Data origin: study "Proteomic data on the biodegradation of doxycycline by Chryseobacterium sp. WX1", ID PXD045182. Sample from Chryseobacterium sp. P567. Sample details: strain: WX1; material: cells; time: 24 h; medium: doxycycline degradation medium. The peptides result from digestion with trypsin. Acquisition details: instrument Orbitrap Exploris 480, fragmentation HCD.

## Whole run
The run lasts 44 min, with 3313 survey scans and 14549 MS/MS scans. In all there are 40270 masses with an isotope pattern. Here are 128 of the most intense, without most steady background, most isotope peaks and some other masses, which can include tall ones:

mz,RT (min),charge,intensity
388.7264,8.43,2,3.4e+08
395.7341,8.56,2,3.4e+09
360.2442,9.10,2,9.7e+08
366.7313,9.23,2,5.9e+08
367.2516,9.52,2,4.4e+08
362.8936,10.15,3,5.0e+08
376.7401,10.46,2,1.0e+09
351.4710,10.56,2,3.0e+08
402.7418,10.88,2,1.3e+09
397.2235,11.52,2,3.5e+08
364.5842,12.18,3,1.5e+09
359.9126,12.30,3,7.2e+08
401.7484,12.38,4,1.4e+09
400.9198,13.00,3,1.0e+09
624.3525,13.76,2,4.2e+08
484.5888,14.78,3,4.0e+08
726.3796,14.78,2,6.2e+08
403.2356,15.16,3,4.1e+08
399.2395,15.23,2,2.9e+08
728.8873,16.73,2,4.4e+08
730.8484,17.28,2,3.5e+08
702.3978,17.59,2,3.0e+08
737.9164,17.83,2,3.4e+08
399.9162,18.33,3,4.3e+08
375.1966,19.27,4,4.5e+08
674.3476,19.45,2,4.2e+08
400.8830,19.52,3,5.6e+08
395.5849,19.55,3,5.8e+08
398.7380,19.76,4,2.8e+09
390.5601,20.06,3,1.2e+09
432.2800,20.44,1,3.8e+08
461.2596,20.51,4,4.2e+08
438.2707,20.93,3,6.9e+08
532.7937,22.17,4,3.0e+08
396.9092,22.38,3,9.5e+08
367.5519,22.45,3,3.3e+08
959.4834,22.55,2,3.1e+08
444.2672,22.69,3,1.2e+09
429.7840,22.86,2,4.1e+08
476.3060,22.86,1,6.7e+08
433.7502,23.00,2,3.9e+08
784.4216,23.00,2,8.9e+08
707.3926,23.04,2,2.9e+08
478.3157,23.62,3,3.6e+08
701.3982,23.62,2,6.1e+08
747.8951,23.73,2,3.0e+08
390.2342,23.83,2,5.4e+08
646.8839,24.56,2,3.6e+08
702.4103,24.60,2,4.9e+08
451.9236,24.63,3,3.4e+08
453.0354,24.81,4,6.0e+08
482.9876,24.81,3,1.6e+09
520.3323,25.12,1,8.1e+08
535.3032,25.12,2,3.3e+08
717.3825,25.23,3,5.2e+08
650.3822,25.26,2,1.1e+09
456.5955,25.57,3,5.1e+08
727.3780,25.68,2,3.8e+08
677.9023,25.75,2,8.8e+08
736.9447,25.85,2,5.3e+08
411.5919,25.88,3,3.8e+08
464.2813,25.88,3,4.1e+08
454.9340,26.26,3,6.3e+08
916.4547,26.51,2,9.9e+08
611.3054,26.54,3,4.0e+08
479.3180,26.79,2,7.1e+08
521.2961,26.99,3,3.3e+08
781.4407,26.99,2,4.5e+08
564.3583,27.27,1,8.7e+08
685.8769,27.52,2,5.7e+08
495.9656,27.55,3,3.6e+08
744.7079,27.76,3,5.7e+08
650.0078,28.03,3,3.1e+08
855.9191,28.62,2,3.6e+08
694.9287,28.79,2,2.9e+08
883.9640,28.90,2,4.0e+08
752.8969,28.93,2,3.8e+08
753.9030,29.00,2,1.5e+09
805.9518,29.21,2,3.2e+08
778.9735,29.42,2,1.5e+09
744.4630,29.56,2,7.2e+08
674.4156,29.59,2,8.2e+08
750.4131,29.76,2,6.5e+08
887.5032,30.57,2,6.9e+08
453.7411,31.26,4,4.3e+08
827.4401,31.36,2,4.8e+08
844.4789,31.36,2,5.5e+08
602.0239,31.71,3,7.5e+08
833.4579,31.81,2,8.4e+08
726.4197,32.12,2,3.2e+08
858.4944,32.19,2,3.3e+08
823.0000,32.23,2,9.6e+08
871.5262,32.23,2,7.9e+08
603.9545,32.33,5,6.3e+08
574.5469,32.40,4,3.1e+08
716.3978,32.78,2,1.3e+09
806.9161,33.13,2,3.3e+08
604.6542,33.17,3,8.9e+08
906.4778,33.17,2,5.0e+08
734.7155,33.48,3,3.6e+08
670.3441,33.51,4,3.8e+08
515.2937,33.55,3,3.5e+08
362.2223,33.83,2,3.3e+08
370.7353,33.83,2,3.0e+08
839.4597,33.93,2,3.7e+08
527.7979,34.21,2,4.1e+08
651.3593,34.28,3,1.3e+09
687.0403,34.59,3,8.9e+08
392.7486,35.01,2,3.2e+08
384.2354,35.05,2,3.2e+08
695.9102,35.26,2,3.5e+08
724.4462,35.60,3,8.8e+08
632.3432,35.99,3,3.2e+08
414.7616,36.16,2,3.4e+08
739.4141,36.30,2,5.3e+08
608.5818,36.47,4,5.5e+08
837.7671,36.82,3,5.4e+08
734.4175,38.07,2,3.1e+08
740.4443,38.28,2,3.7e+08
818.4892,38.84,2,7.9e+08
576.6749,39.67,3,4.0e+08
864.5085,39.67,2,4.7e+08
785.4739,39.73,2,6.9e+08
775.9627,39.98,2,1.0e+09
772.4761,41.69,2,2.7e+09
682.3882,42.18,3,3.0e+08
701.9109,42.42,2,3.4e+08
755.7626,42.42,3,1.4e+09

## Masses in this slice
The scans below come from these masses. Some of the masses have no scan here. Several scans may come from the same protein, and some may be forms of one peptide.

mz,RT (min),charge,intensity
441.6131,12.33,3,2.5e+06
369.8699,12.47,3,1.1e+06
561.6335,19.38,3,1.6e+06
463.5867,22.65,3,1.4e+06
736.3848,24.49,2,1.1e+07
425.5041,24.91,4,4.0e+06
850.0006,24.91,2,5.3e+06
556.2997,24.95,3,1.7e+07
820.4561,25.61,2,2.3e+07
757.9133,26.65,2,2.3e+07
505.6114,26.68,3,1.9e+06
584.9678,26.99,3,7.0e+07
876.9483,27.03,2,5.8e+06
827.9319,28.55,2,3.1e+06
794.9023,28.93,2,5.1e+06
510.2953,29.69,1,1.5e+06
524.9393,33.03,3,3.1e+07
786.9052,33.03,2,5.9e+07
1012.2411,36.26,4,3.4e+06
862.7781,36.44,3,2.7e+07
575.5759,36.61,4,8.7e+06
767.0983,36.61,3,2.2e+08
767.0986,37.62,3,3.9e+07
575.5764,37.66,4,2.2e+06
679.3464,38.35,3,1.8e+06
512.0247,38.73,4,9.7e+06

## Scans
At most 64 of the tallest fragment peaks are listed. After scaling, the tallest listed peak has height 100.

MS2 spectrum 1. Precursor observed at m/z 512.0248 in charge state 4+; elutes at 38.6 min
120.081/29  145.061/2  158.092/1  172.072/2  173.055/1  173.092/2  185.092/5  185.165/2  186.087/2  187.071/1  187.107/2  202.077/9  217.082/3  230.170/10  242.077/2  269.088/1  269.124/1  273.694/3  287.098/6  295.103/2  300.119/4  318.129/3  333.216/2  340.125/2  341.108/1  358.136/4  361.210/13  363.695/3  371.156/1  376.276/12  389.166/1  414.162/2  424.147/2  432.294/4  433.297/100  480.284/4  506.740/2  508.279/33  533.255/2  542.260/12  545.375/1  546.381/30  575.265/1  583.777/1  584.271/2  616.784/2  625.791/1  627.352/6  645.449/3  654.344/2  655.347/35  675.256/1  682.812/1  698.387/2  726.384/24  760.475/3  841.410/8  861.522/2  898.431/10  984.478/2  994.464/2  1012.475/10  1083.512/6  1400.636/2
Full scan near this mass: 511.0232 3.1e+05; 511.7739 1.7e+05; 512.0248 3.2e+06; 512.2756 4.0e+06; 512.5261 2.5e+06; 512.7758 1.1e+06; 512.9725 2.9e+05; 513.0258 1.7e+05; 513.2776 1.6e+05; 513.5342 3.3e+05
Shortlist:
1. [+229.1629]-MFFAN[+0.9840]GNATTDVIGK[+229.1629]	99%
Protein: Phosphoribosylamine--glycine ligase (purD, A0A4U8VSZ9, Chryseobacterium indologenes)
Marked peaks: {"Imm-F": 120.081, "int. N[+0.9840]G-CO": 145.061, "int. NA-CO": 158.092, "int. GN": 172.072, "int. N[+0.9840]G": 173.055, "int. AT": 173.092, "int. NA": 186.087, "int. AN[+0.9840]": 187.071, "int. TD": 217.082, "cleaved tag": 230.170, "y3^2": 273.694, "int. N[+0.9840]GN": 287.098, "int. TTD-H2O": 300.119, "int. TTD": 318.129, "a1": 333.216, "int. AN[+0.9840]GN": 358.136, "b1": 361.210, "y1": 376.276, "int. ATTD": 389.166, "y2": 433.297, "a2": 480.284, "b2": 508.279, "y3": 546.381, "a3": 627.352, "y4": 645.449, "b3": 655.347, "a4": 698.387, "b4": 726.384, "y5": 760.475, "b5": 841.410, "y6": 861.522, "b6": 898.431, "a7": 984.478, "b7-H2O": 994.464, "b7": 1012.475, "b8": 1083.512, "b11": 1400.636}

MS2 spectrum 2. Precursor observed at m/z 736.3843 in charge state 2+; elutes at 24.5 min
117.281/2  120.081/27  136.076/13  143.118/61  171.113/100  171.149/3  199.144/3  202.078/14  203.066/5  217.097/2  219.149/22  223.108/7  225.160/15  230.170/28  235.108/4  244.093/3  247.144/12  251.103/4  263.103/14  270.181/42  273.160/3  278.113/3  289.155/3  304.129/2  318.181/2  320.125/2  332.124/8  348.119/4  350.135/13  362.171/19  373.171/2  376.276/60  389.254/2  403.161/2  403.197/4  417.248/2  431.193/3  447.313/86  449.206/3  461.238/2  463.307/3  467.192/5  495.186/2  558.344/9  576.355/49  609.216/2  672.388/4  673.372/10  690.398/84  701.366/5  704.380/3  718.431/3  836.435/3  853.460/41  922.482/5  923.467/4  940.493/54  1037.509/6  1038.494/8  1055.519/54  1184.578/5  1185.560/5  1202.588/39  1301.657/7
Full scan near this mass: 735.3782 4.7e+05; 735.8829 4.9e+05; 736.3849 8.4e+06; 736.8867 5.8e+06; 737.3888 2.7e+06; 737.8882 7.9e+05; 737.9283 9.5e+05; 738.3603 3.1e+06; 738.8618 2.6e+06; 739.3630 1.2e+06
Shortlist:
1. AVVFDSYNEAK[+229.1629]	99%
Protein: Phosphoribosylamine--glycine ligase (purD, A0A4U8VSZ9, Chryseobacterium indologenes)
Marked peaks: {"Imm-F": 120.081, "Imm-Y": 136.076, "a2": 143.118, "b2": 171.113, "int. VV-CO": 171.149, "int. VV": 199.144, "int. DS": 203.066, "int. VF-CO": 219.149, "int. SY-CO": 223.108, "cleaved tag": 230.170, "int. FD-CO": 235.108, "int. NE": 244.093, "int. VF": 247.144, "int. SY": 251.103, "int. FD": 263.103, "b3": 270.181, "int. YN": 278.113, "int. FDS-H2O": 332.124, "int. FDS": 350.135, "int. VFD": 362.171, "y1": 376.276, "a4": 389.254, "b4": 417.248, "y2": 447.313, "int. VFDS": 449.206, "int. VVFD": 461.238, "y3-H2O": 558.344, "y3": 576.355, "y4-H2O": 672.388, "y4-NH3": 673.372, "y4": 690.398, "y5-NH3": 836.435, "y5": 853.460, "y6-H2O": 922.482, "y6-NH3": 923.467, "y6": 940.493, "y7-H2O": 1037.509, "y7-NH3": 1038.494, "y7": 1055.519, "y8-H2O": 1184.578, "y8-NH3": 1185.560, "y8": 1202.588, "y9": 1301.657}

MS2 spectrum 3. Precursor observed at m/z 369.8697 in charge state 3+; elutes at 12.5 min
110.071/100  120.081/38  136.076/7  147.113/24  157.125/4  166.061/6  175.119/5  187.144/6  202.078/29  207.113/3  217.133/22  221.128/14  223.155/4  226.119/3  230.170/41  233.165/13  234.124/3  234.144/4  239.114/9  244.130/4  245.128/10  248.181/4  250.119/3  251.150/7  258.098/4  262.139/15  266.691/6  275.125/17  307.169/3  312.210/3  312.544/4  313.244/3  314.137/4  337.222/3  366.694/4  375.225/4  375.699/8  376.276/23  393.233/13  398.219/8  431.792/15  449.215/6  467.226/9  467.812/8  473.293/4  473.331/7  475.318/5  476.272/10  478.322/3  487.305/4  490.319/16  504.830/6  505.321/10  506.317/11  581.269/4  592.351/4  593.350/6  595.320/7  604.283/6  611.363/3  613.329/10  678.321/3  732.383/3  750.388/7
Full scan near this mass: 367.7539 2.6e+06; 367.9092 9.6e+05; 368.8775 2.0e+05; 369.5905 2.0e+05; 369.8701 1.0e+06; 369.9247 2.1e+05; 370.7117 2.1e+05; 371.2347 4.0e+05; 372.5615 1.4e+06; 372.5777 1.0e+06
Shortlist: no peptide assigned

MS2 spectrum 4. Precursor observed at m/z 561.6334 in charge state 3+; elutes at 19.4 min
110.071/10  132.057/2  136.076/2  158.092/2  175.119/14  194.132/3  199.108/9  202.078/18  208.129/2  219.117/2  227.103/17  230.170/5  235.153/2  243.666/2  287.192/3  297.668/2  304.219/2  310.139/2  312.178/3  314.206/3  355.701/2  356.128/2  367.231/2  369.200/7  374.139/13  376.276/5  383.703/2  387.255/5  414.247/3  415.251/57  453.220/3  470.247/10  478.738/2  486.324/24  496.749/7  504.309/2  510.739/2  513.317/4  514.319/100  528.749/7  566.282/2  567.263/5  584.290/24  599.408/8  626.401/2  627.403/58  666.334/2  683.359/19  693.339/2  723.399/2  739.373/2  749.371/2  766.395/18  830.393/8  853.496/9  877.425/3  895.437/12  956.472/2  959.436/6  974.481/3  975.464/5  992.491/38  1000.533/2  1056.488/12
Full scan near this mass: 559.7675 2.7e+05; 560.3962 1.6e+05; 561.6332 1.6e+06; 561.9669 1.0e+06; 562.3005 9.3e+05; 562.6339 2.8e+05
Shortlist:
1. [+229.1629]-GQVLPEM[+15.9949]VNTGHR	99%
Protein: Cupin (EU348_09015, A0A411DLV4, Chryseobacterium indologenes)
Marked peaks: {"Imm-H": 110.071, "y1-NH3": 158.092, "y1": 175.119, "int. PE-CO": 199.108, "int. PE": 227.103, "cleaved tag": 230.170, "b1": 287.192, "y2": 312.178, "int. PEM[+15.9949]-H2O": 356.128, "y3": 369.200, "int. PEM[+15.9949]": 374.139, "a2": 387.255, "b2": 415.251, "y4-NH3": 453.220, "y4": 470.247, "a3": 486.324, "y9-CH4SO^2": 496.749, "b3": 514.319, "y9^2": 528.749, "y5-H2O": 566.282, "y5-NH3": 567.263, "y5": 584.290, "a4": 599.408, "b4": 627.403, "y6-NH3": 666.334, "y6": 683.359, "y7-CH4SO": 766.395, "y7": 830.393, "b6": 853.496, "y8-CH4SO": 895.437, "y8": 959.436, "y9-CH4SO": 992.491, "b7": 1000.533, "y9": 1056.488}

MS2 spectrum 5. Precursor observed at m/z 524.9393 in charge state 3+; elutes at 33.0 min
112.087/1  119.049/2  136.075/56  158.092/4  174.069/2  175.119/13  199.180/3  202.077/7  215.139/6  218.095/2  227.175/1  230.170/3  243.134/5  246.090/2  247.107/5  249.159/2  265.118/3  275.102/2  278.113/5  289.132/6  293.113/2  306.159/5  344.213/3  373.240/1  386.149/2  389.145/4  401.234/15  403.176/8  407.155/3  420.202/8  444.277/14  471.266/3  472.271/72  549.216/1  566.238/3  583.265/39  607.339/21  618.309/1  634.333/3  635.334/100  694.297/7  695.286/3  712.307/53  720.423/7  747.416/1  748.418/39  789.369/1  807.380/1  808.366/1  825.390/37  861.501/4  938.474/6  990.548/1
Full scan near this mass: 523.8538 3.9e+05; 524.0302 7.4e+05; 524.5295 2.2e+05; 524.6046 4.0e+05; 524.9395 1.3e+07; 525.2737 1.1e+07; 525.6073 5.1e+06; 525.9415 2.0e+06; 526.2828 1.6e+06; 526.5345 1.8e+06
Shortlist:
1. [+229.1629]-NGAYLLEYNMR	99%
Protein: Phosphoribosylamine--glycine ligase (purD, A0A4U8VSZ9, Chryseobacterium indologenes)
Marked peaks: {"Imm-R-NH3": 112.087, "Imm-Y": 136.075, "y1-NH3": 158.092, "y1": 175.119, "int. LL-CO": 199.180, "int. LE-CO": 215.139, "int. NM-CO": 218.095, "int. LL": 227.175, "cleaved tag": 230.170, "int. LE": 243.134, "int. NM": 246.090, "int. EY-CO": 265.118, "int. EY-H2O": 275.102, "int. YN": 278.113, "y2-NH3": 289.132, "int. EY": 293.113, "y2": 306.159, "b1": 344.213, "a2": 373.240, "int. EYN-H2O": 389.145, "b2": 401.234, "y3-NH3": 403.176, "int. EYN": 407.155, "y3": 420.202, "a3": 444.277, "b3": 472.271, "y4-NH3": 566.238, "y4": 583.265, "a4": 607.339, "b4-NH3": 618.309, "b4": 635.334, "y5-H2O": 694.297, "y5-NH3": 695.286, "y5": 712.307, "a5": 720.423, "b5": 748.418, "y6-H2O": 807.380, "y6-NH3": 808.366, "y6": 825.390, "b6": 861.501, "y7": 938.474, "b7": 990.548}

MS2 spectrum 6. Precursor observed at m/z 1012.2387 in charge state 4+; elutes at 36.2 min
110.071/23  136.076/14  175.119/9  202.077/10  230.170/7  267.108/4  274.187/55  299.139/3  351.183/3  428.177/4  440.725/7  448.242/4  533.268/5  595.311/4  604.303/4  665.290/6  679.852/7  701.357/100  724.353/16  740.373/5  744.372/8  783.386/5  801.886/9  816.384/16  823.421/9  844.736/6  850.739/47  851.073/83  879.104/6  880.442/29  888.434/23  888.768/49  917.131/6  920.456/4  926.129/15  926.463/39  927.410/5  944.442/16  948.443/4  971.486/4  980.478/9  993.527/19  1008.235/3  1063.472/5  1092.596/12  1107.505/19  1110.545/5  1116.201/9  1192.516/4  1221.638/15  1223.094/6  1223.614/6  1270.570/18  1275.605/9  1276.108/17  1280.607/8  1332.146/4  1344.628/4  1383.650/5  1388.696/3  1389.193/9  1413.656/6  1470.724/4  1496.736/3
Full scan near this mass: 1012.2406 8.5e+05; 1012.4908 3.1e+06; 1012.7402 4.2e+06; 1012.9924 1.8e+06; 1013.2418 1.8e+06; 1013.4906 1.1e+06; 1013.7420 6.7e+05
Shortlist:
1. [+229.1629]-SM[+15.9949]FEVGLVEHED[+14.0157]GGK[+229.1629]DESDIIYYQDPASGDVR	5%
2. [+229.1629]-SM[+15.9949]FEVGLVEHEDGGK[+229.1629]D[+14.0157]ESDIIYYQDPASGDVR	5%
3. [+229.1629]-SM[+15.9949]FEVGLVEHEDGGK[+229.1629]DESD[+14.0157]IIYYQDPASGDVR	5%
4. [+229.1629]-SMFE[+14.0157]VGLVEH[+15.9949]EDGGK[+229.1629]DESDIIYYQDPASGDVR	5%
Localization is not certain.
Protein: PASTA domain-containing protein (EU348_14010, A0A411DPF8, Chryseobacterium indologenes), if the peptide is right
Marked peaks (first sequence): {"Imm-H": 110.071, "Imm-Y": 136.076, "y1": 175.119, "cleaved tag": 230.170, "int. EH": 267.108, "y2": 274.187, "y7^2": 351.183, "int. PASGD": 428.177, "y5": 533.268, "y6": 604.303, "y7": 701.357, "b16^3": 740.373, "b17^3": 783.386, "y8": 816.384, "b19^3": 850.739, "b19^3 isotope": 851.073, "b20^3": 888.434, "b20^3 isotope": 888.768, "b21^3": 926.129, "b21^3 isotope": 926.463, "y9-NH3": 927.410, "y9": 944.442, "b22^3": 980.478, "y10": 1107.505, "y11": 1270.570, "b19^2": 1275.605, "b19^2 isotope": 1276.108, "b20^2": 1332.146, "y12": 1383.650, "b21^2": 1388.696, "b21^2 isotope": 1389.193, "y13": 1496.736}

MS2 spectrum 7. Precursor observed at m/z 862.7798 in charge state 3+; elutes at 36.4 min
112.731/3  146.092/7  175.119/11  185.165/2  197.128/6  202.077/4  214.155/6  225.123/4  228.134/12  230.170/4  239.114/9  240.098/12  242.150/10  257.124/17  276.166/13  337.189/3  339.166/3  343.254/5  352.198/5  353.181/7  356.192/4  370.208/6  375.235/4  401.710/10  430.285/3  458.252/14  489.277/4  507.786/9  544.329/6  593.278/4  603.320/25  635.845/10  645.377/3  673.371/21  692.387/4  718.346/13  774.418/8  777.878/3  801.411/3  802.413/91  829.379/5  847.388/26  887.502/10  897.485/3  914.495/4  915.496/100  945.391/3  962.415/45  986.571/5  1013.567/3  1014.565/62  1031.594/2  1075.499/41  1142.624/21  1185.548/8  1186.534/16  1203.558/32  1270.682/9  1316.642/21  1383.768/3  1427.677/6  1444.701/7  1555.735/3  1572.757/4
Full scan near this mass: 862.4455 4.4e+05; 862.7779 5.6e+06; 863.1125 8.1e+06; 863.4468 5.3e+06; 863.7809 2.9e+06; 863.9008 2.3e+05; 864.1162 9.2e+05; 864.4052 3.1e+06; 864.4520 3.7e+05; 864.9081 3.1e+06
Shortlist:
1. [+229.1629]-LSNEELVQQLQLDEDNNVTR	99%
Protein: Beta-ketoacyl-[acyl-carrier-protein] synthase family protein (EU348_12870, A0A411DNZ0, Chryseobacterium indologenes)
Marked peaks: {"y1": 175.119, "int. QL-CO": 214.155, "int. VQ": 228.134, "cleaved tag": 230.170, "int. QL": 242.150, "int. QQ": 257.124, "y2": 276.166, "b1": 343.254, "int. VQQ": 356.192, "int. QQL": 370.208, "y3": 375.235, "b2": 430.285, "y4": 489.277, "b3": 544.329, "y10-H2O^2": 593.278, "y5": 603.320, "a4": 645.377, "b4": 673.371, "y6": 718.346, "a5": 774.418, "y13-H2O^2": 777.878, "b5": 802.413, "y7-H2O": 829.379, "y7": 847.388, "a6": 887.502, "b6-H2O": 897.485, "b6": 915.496, "y8-NH3": 945.391, "y8": 962.415, "a7": 986.571, "b7": 1014.565, "y9": 1075.499, "b8": 1142.624, "y10-H2O": 1185.548, "y10-NH3": 1186.534, "y10": 1203.558, "b9": 1270.682, "y11": 1316.642, "b10": 1383.768, "y12-NH3": 1427.677, "y12": 1444.701, "y13-NH3": 1555.735, "y13": 1572.757}

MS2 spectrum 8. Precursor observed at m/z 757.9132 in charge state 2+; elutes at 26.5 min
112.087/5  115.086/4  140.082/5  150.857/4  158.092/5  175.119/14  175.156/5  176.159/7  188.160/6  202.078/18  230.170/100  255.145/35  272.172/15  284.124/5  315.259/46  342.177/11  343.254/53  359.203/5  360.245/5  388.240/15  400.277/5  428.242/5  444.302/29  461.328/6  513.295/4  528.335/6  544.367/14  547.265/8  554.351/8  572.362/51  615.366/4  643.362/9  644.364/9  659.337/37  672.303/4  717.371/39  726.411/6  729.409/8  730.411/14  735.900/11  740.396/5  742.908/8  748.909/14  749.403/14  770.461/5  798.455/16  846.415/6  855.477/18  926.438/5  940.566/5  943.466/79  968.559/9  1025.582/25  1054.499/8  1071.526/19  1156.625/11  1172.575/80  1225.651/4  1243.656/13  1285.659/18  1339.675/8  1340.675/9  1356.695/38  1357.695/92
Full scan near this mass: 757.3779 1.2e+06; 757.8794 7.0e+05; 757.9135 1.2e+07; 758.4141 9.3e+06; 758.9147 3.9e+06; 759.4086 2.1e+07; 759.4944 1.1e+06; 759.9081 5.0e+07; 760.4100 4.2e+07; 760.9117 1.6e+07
Shortlist:
1. [+229.1629]-ITQPEGLGMSPR	99%
Protein: Probable dual-specificity RNA methyltransferase RlmN (rlmN, A0A1Z3W353, Chryseobacterium indologenes)
Marked peaks: {"Imm-R-NH3": 112.087, "y1-NH3": 158.092, "y1": 175.119, "cleaved tag": 230.170, "y2-NH3": 255.145, "y2": 272.172, "int. PEG": 284.124, "a1": 315.259, "y3-NH3": 342.177, "b1": 343.254, "y3": 359.203, "b2": 444.302, "a3": 544.367, "y5": 547.265, "b3-H2O": 554.351, "b3": 572.362, "y7": 717.371, "parent-H2O^2": 748.909, "parent-NH3^2": 749.403, "a5": 770.461, "b5": 798.455, "y8": 846.415, "b6": 855.477, "y9-NH3": 926.438, "a7": 940.566, "y9": 943.466, "b7": 968.559, "b8": 1025.582, "y10-NH3": 1054.499, "y10": 1071.526, "b9": 1156.625, "y11": 1172.575, "b10-H2O": 1225.651, "b10": 1243.656}

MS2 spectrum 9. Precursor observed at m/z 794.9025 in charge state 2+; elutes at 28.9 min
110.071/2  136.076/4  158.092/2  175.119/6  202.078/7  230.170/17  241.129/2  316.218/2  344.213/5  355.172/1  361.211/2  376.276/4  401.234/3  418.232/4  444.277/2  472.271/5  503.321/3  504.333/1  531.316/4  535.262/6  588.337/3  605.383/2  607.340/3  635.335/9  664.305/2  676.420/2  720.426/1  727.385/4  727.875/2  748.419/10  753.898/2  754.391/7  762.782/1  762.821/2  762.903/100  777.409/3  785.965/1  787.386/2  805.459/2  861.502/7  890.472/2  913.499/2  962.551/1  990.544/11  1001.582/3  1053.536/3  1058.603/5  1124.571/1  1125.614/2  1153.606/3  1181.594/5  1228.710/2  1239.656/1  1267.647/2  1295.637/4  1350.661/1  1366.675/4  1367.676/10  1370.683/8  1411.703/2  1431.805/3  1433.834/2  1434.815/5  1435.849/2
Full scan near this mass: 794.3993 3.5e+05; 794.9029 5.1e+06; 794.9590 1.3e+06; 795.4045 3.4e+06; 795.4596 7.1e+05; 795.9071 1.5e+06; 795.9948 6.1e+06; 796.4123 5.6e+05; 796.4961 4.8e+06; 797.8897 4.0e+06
Against scan 5, the neutral mass is about 15.99 Da heavier. Recurring here: scan 5's b1, b2, b3, b4, b5, b6, b7 and y1.
Shortlist:
1. [+229.1629]-NGAYLLEYNM[+15.9949]R	99%
Protein: Phosphoribosylamine--glycine ligase (purD, A0A4U8VSZ9, Chryseobacterium indologenes)
Marked peaks: {"Imm-Y": 136.076, "y1-NH3": 158.092, "y1": 175.119, "cleaved tag": 230.170, "a1": 316.218, "b1": 344.213, "b2": 401.234, "a3": 444.277, "b3": 472.271, "y4-CH4SO": 535.262, "a4": 607.340, "b4": 635.335, "y5-CH4SO": 664.305, "a5": 720.426, "b5": 748.419, "parent-CH4SO^2": 762.903, "b6": 861.502, "y7-CH4SO": 890.472, "a7": 962.551, "b7": 990.544, "y8-CH4SO": 1053.536, "y9-CH4SO": 1124.571, "a8": 1125.614, "b8": 1153.606, "y10-CH4SO": 1181.594, "a9": 1239.656, "b9": 1267.647}

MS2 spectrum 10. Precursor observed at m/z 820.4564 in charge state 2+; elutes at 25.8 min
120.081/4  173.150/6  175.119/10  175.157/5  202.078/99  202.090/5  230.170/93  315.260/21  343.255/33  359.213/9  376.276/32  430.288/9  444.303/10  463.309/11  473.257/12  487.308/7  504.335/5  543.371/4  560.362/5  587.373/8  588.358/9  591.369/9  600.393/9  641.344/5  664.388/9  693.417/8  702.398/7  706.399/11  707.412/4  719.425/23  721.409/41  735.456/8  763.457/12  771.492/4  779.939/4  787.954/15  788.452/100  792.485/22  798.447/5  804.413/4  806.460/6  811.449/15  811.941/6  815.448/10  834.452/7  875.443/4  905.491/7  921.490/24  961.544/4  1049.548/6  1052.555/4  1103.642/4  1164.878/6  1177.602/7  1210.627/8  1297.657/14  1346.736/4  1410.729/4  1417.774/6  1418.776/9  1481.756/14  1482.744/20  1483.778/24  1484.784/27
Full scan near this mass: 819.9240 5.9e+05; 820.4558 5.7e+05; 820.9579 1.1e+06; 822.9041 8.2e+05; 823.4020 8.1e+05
Shortlist:
1. [+229.1629]-LSGTFADQQSK[+229.1629]	99%
Protein: BON domain-containing protein (EU348_04810, A0A411DJK4, Chryseobacterium indologenes)
Marked peaks: {"Imm-F": 120.081, "cleaved tag": 230.170, "a1": 315.260, "b1": 343.255, "y1": 376.276, "b2": 430.288, "y2": 463.309, "b3": 487.308, "a4": 560.362, "b4": 588.358, "y3": 591.369, "y4-NH3": 702.398, "y4": 719.425, "b6-H2O": 788.452, "b6": 806.460, "parent-H2O^2": 811.449, "parent-NH3^2": 811.941, "y5": 834.452, "y6": 905.491, "b7": 921.490, "b8": 1049.548, "y7": 1052.555, "b9": 1177.602, "y9": 1210.627, "y10": 1297.657}

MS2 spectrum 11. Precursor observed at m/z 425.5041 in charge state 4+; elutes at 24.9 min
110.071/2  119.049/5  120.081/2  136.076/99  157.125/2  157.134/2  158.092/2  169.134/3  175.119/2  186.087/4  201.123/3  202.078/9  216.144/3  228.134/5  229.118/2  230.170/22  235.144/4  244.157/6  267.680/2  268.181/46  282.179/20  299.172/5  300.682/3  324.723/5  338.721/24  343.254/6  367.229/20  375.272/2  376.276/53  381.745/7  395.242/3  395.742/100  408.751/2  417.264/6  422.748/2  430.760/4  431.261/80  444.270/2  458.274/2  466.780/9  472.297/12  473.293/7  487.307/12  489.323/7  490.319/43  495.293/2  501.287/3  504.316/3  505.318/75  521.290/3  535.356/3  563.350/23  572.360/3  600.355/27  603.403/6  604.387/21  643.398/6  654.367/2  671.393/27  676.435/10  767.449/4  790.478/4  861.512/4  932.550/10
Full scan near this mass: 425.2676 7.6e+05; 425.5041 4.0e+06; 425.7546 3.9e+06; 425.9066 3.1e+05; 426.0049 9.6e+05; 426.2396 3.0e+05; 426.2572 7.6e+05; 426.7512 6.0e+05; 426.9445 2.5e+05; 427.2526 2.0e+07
Shortlist:
1. [+229.1629]-HPVINAAYVEK[+229.1629]	99%
Protein: Cupin (EU348_09015, A0A411DLV4, Chryseobacterium indologenes)
Marked peaks: {"Imm-H": 110.071, "Imm-Y": 136.076, "int. NA-CO": 158.092, "int. NA": 186.087, "int. VE-CO": 201.123, "int. IN": 228.134, "int. VE": 229.118, "cleaved tag": 230.170, "y2-H2O^2": 244.157, "b3^2": 282.179, "int. INA": 299.172, "b4^2": 338.721, "b1": 367.229, "y1": 376.276, "b5^2": 395.742, "b6-NH3^2": 422.748, "b6^2": 431.261, "b7^2": 466.780, "y2-H2O": 487.307, "int. PVINA": 495.293, "y2": 505.318, "a3": 535.356, "b3": 563.350, "y3": 604.387, "b4": 676.435, "y4": 767.449, "b5": 790.478, "b6": 861.512, "b7": 932.550}

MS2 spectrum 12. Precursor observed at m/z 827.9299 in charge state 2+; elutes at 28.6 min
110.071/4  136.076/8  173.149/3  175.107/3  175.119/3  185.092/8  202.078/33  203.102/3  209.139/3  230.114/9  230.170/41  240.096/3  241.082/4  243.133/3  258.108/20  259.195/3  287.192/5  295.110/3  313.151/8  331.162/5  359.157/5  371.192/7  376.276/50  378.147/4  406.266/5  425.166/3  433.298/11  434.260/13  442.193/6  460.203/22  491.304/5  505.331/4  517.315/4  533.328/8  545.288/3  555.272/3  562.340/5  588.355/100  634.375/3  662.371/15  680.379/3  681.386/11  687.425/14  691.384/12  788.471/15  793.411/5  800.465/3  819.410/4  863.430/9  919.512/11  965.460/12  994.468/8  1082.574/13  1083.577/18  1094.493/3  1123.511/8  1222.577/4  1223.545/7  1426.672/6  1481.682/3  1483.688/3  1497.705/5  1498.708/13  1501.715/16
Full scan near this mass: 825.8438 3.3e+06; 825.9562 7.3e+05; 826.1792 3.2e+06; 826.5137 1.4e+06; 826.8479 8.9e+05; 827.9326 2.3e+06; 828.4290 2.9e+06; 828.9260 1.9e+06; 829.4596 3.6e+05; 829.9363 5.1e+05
Shortlist:
1. TTQEIYMTVPDK[+229.1629]	99%
Protein: Aminopeptidase N (EU348_04220, A0A411DJC4, Chryseobacterium indologenes)
Marked peaks: {"Imm-Y": 136.076, "a2": 175.107, "b2-H2O": 185.092, "b2": 203.102, "int. TQ": 230.114, "cleaved tag": 230.170, "int. QE-H2O": 240.096, "int. EI": 243.133, "int. QE": 258.108, "int. YM": 295.110, "b3-H2O": 313.151, "b3": 331.162, "int. TQE": 359.157, "int. QEI": 371.192, "y1": 376.276, "b4-H2O": 442.193, "b4": 460.203, "y2": 491.304, "b5-H2O": 555.272, "y3": 588.355, "y4": 687.425, "y5": 788.471, "parent-NH3^2": 819.410, "y6": 919.512, "y7": 1082.574, "y7 isotope": 1083.577}

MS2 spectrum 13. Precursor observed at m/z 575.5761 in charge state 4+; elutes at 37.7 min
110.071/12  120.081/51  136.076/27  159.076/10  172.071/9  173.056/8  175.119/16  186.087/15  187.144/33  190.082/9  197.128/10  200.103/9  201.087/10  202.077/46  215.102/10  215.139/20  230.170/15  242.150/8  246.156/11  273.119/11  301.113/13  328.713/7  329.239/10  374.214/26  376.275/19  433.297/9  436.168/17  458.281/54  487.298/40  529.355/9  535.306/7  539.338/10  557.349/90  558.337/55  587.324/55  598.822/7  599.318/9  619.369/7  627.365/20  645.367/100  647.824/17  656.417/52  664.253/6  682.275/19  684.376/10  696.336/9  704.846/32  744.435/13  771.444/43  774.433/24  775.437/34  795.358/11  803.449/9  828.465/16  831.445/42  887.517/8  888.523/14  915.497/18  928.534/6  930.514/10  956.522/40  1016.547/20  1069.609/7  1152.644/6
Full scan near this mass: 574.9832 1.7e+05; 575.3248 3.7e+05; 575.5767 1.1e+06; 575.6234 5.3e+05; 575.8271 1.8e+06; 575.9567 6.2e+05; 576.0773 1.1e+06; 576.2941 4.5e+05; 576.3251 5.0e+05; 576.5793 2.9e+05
Shortlist:
1. [+229.1629]-VEVVN[+0.9840]GQLTLTGNVSALQAR	99%
Protein: BON domain-containing protein (EU348_04810, A0A411DJK4, Chryseobacterium indologenes)
Marked peaks: {"int. TG": 159.076, "int. GN": 172.071, "int. N[+0.9840]G": 173.056, "y1": 175.119, "int. GQ": 186.087, "int. LT-CO": 187.144, "int. LT-H2O": 197.128, "int. QA": 200.103, "int. VN[+0.9840]": 215.102, "int. LT": 215.139, "cleaved tag": 230.170, "int. QL": 242.150, "y2": 246.156, "int. TGN": 273.119, "int. N[+0.9840]GQ": 301.113, "b1": 329.239, "y3": 374.214, "b2": 458.281, "y4": 487.298, "a3": 529.355, "b3-H2O": 539.338, "b3": 557.349, "y5": 558.337, "y6": 645.367, "b4": 656.417, "y7": 744.435, "b5": 771.444, "b6": 828.465, "y9": 915.497, "a7": 928.534, "b7": 956.522, "y10": 1016.547, "b8": 1069.609, "b9-H2O": 1152.644}

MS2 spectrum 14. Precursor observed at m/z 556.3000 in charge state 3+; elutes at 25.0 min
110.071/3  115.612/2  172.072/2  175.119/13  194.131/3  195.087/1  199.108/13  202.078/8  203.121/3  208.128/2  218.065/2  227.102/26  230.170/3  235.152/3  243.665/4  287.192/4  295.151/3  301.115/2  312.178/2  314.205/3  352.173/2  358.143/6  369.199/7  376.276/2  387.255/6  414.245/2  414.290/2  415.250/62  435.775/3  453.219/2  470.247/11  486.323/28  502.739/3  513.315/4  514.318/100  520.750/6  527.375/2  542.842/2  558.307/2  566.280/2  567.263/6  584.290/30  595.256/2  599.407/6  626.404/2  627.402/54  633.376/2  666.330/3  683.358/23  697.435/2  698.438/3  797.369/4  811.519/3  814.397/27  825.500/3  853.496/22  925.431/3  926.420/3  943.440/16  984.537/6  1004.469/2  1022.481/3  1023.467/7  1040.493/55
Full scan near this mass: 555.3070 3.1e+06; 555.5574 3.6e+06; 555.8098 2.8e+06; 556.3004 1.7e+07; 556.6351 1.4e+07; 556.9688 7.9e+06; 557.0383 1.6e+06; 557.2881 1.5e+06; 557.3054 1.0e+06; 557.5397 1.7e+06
Relative to scan 4, the neutral mass is about 16.00 Da lighter. Shared peaks include that scan's b4, b6, y1, y2, y3, y4, y5 and y6. Moved by the same mass, divided by the ion's charge: that scan's b7 to 984.537, y7 to 814.397, y8 to 943.440, y9 to 1040.493, y9^2 to 520.750.
Shortlist:
1. [+229.1629]-GQVLPEMVNTGHR	99%
Protein: Cupin (EU348_09015, A0A411DLV4, Chryseobacterium indologenes)
Marked peaks: {"Imm-H": 110.071, "y1": 175.119, "int. GH": 195.087, "int. PE-CO": 199.108, "int. PE": 227.102, "cleaved tag": 230.170, "b1": 287.192, "y2-NH3": 295.151, "y2": 312.178, "y3-NH3": 352.173, "int. PEM": 358.143, "y3": 369.199, "a2": 387.255, "b2": 415.250, "y4-NH3": 453.219, "y4": 470.247, "a3": 486.323, "b3": 514.318, "y9^2": 520.750, "y5-H2O": 566.280, "y5-NH3": 567.263, "y5": 584.290, "a4": 599.407, "b4": 627.402, "y6-NH3": 666.330, "y6": 683.358, "y7-NH3": 797.369, "y7": 814.397, "a6": 825.500, "b6": 853.496, "y8-H2O": 925.431, "y8-NH3": 926.420, "y8": 943.440, "b7": 984.537, "y9-H2O": 1022.481, "y9-NH3": 1023.467, "y9": 1040.493}

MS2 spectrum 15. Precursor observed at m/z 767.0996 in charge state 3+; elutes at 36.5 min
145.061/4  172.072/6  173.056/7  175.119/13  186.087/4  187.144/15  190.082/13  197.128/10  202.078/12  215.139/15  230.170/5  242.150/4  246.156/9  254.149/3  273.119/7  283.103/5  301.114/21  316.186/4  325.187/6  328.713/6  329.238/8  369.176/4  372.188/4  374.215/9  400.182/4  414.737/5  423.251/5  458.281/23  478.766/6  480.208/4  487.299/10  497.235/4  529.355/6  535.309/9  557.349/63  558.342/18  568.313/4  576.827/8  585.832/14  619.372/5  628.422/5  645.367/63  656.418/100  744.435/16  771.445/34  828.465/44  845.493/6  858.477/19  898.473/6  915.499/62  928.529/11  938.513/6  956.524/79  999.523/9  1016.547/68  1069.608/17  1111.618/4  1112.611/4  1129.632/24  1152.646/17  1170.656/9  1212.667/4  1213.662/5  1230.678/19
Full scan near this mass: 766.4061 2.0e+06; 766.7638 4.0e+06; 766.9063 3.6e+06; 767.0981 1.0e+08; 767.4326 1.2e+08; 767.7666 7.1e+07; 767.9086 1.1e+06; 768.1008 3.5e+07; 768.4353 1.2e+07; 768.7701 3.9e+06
Same neutral mass as scan 13, at another charge. The peaks in common include scan 13's y1, y2, y3, y4, y6, y7, y9 and y10.
Shortlist:
1. [+229.1629]-VEVVN[+0.9840]GQLTLTGNVSALQAR	99%
Protein: BON domain-containing protein (EU348_04810, A0A411DJK4, Chryseobacterium indologenes)
Marked peaks: {"int. N[+0.9840]G-CO": 145.061, "int. GN": 172.072, "int. N[+0.9840]G": 173.056, "y1": 175.119, "int. GQ": 186.087, "int. LT-CO": 187.144, "int. LT-H2O": 197.128, "int. LT": 215.139, "cleaved tag": 230.170, "int. QL": 242.150, "y2": 246.156, "int. TGN": 273.119, "int. N[+0.9840]GQ": 301.114, "int. TLT": 316.186, "b1": 329.238, "int. TGNV": 372.188, "y3": 374.215, "int. VN[+0.9840]GQ": 400.182, "b2": 458.281, "y4": 487.299, "a3": 529.355, "b3": 557.349, "a4": 628.422, "y6": 645.367, "b4": 656.418, "y7": 744.435, "b5": 771.445, "b6": 828.465, "y8": 858.477, "y9-NH3": 898.473, "y9": 915.499, "a7": 928.529, "b7-H2O": 938.513, "b7": 956.524, "y10-NH3": 999.523, "y10": 1016.547, "b8": 1069.608, "y11-H2O": 1111.618, "y11-NH3": 1112.611, "y11": 1129.632, "b9-H2O": 1152.646, "b9": 1170.656, "y12-H2O": 1212.667, "y12-NH3": 1213.662, "y12": 1230.678}

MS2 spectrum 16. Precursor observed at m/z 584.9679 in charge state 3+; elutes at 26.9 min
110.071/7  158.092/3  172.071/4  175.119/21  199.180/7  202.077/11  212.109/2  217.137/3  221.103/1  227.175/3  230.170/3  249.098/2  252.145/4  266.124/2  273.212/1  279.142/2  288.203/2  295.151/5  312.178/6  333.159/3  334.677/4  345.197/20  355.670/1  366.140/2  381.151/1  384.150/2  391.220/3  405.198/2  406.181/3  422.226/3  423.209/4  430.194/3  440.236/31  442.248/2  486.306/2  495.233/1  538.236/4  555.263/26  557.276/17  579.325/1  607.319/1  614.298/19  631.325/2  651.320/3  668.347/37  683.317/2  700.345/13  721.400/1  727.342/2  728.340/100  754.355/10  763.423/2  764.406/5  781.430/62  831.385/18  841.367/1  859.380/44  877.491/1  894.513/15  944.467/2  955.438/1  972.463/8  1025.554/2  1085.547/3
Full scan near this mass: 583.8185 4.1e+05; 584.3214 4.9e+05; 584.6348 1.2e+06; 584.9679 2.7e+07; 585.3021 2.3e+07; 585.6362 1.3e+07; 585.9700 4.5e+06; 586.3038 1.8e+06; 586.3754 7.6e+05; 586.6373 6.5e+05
Shortlist:
1. [+229.1629]-DPDGNMILIDQHR	99%
Protein: VOC family protein (EG352_06370, A0AAD0YUK6, Chryseobacterium indologenes)
Marked peaks: {"Imm-H": 110.071, "y1-NH3": 158.092, "int. GN": 172.071, "y1": 175.119, "int. IL-CO": 199.180, "y3-NH3^2": 212.109, "int. IL": 227.175, "cleaved tag": 230.170, "int. QH": 266.124, "y2-NH3": 295.151, "y2": 312.178, "y5^2": 334.677, "b1": 345.197, "int. DQH": 381.151, "int. PDGN": 384.150, "y6^2": 391.220, "y3-H2O": 422.226, "y3-NH3": 423.209, "y3": 440.236, "b2": 442.248, "y4-NH3": 538.236, "y4": 555.263, "b3": 557.276, "b4": 614.298, "y5-NH3": 651.320, "y5": 668.347, "a5": 700.345, "b5": 728.340, "y6-H2O": 763.423, "y6-NH3": 764.406, "y6": 781.430, "a6": 831.385, "b6-H2O": 841.367, "b6": 859.380, "y7-NH3": 877.491, "y7": 894.513, "a7": 944.467, "b7-NH3": 955.438, "b7": 972.463, "y8": 1025.554, "b8": 1085.547}

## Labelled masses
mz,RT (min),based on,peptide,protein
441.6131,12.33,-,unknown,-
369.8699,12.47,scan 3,unknown,-
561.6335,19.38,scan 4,[+229.1629]-GQVLPEM[+15.9949]VNTGHR,Cupin (A0A411DLV4)
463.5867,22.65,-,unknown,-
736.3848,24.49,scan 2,AVVFDSYNEAK[+229.1629],purD
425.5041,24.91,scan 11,[+229.1629]-HPVINAAYVEK[+229.1629],Cupin (A0A411DLV4)
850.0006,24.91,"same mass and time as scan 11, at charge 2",[+229.1629]-HPVINAAYVEK[+229.1629],Cupin (A0A411DLV4)
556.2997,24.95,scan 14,[+229.1629]-GQVLPEMVNTGHR,Cupin (A0A411DLV4)
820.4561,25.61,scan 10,[+229.1629]-LSGTFADQQSK[+229.1629],BON domain-containing protein (A0A411DJK4)
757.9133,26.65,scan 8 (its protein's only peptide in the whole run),[+229.1629]-ITQPEGLGMSPR,rlmN (rests on one peptide)
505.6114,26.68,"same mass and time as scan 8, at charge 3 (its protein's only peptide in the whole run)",[+229.1629]-ITQPEGLGMSPR,rlmN (rests on one peptide)
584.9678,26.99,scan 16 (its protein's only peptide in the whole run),[+229.1629]-DPDGNMILIDQHR,VOC family protein (A0AAD0YUK6) (rests on one peptide)
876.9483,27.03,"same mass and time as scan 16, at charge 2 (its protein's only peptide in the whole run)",[+229.1629]-DPDGNMILIDQHR,VOC family protein (A0AAD0YUK6) (rests on one peptide)
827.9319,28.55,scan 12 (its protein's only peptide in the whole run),TTQEIYMTVPDK[+229.1629],Aminopeptidase N (A0A411DJC4) (rests on one peptide)
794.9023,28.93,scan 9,[+229.1629]-NGAYLLEYNM[+15.9949]R,purD
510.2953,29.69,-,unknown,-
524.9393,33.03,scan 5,[+229.1629]-NGAYLLEYNMR,purD
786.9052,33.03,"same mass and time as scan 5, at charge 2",[+229.1629]-NGAYLLEYNMR,purD
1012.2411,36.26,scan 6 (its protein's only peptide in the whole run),[+229.1629]-SM[+15.9949]FEVGLVEHED[+14.0157]GGK[+229.1629]DESDIIYYQDPASGDVR (only a guess),"PASTA domain-containing protein (A0A411DPF8), if the peptide is right (rests on one peptide)"
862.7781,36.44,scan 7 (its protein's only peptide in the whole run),[+229.1629]-LSNEELVQQLQLDEDNNVTR,Beta-ketoacyl-[acyl-carrier-protein] synthase family protein (A0A411DNZ0) (rests on one peptide)
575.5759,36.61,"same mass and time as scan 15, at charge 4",[+229.1629]-VEVVN[+0.9840]GQLTLTGNVSALQAR,BON domain-containing protein (A0A411DJK4)
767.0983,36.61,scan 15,[+229.1629]-VEVVN[+0.9840]GQLTLTGNVSALQAR,BON domain-containing protein (A0A411DJK4)
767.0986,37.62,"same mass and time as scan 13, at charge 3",[+229.1629]-VEVVN[+0.9840]GQLTLTGNVSALQAR,BON domain-containing protein (A0A411DJK4)
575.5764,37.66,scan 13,[+229.1629]-VEVVN[+0.9840]GQLTLTGNVSALQAR,BON domain-containing protein (A0A411DJK4)
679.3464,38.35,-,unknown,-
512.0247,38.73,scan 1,[+229.1629]-MFFAN[+0.9840]GNATTDVIGK[+229.1629],purD

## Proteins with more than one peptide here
- Scans 1, 2, 5 and 9: 3 peptides of Phosphoribosylamine--glycine ligase (purD, A0A4U8VSZ9, Chryseobacterium indologenes). These scans cover residues 28-42, 118-128 and 275-285 of its 412 residues.
- Scans 4, 11 and 14: 2 peptides of Cupin (EU348_09015, A0A411DLV4, Chryseobacterium indologenes). These scans cover residues 82-92 and 111-123 of its 150 residues.
- Scans 10, 13 and 15: 2 peptides of BON domain-containing protein (EU348_04810, A0A411DJK4, Chryseobacterium indologenes). These scans cover residues 55-65 and 122-141 of its 162 residues.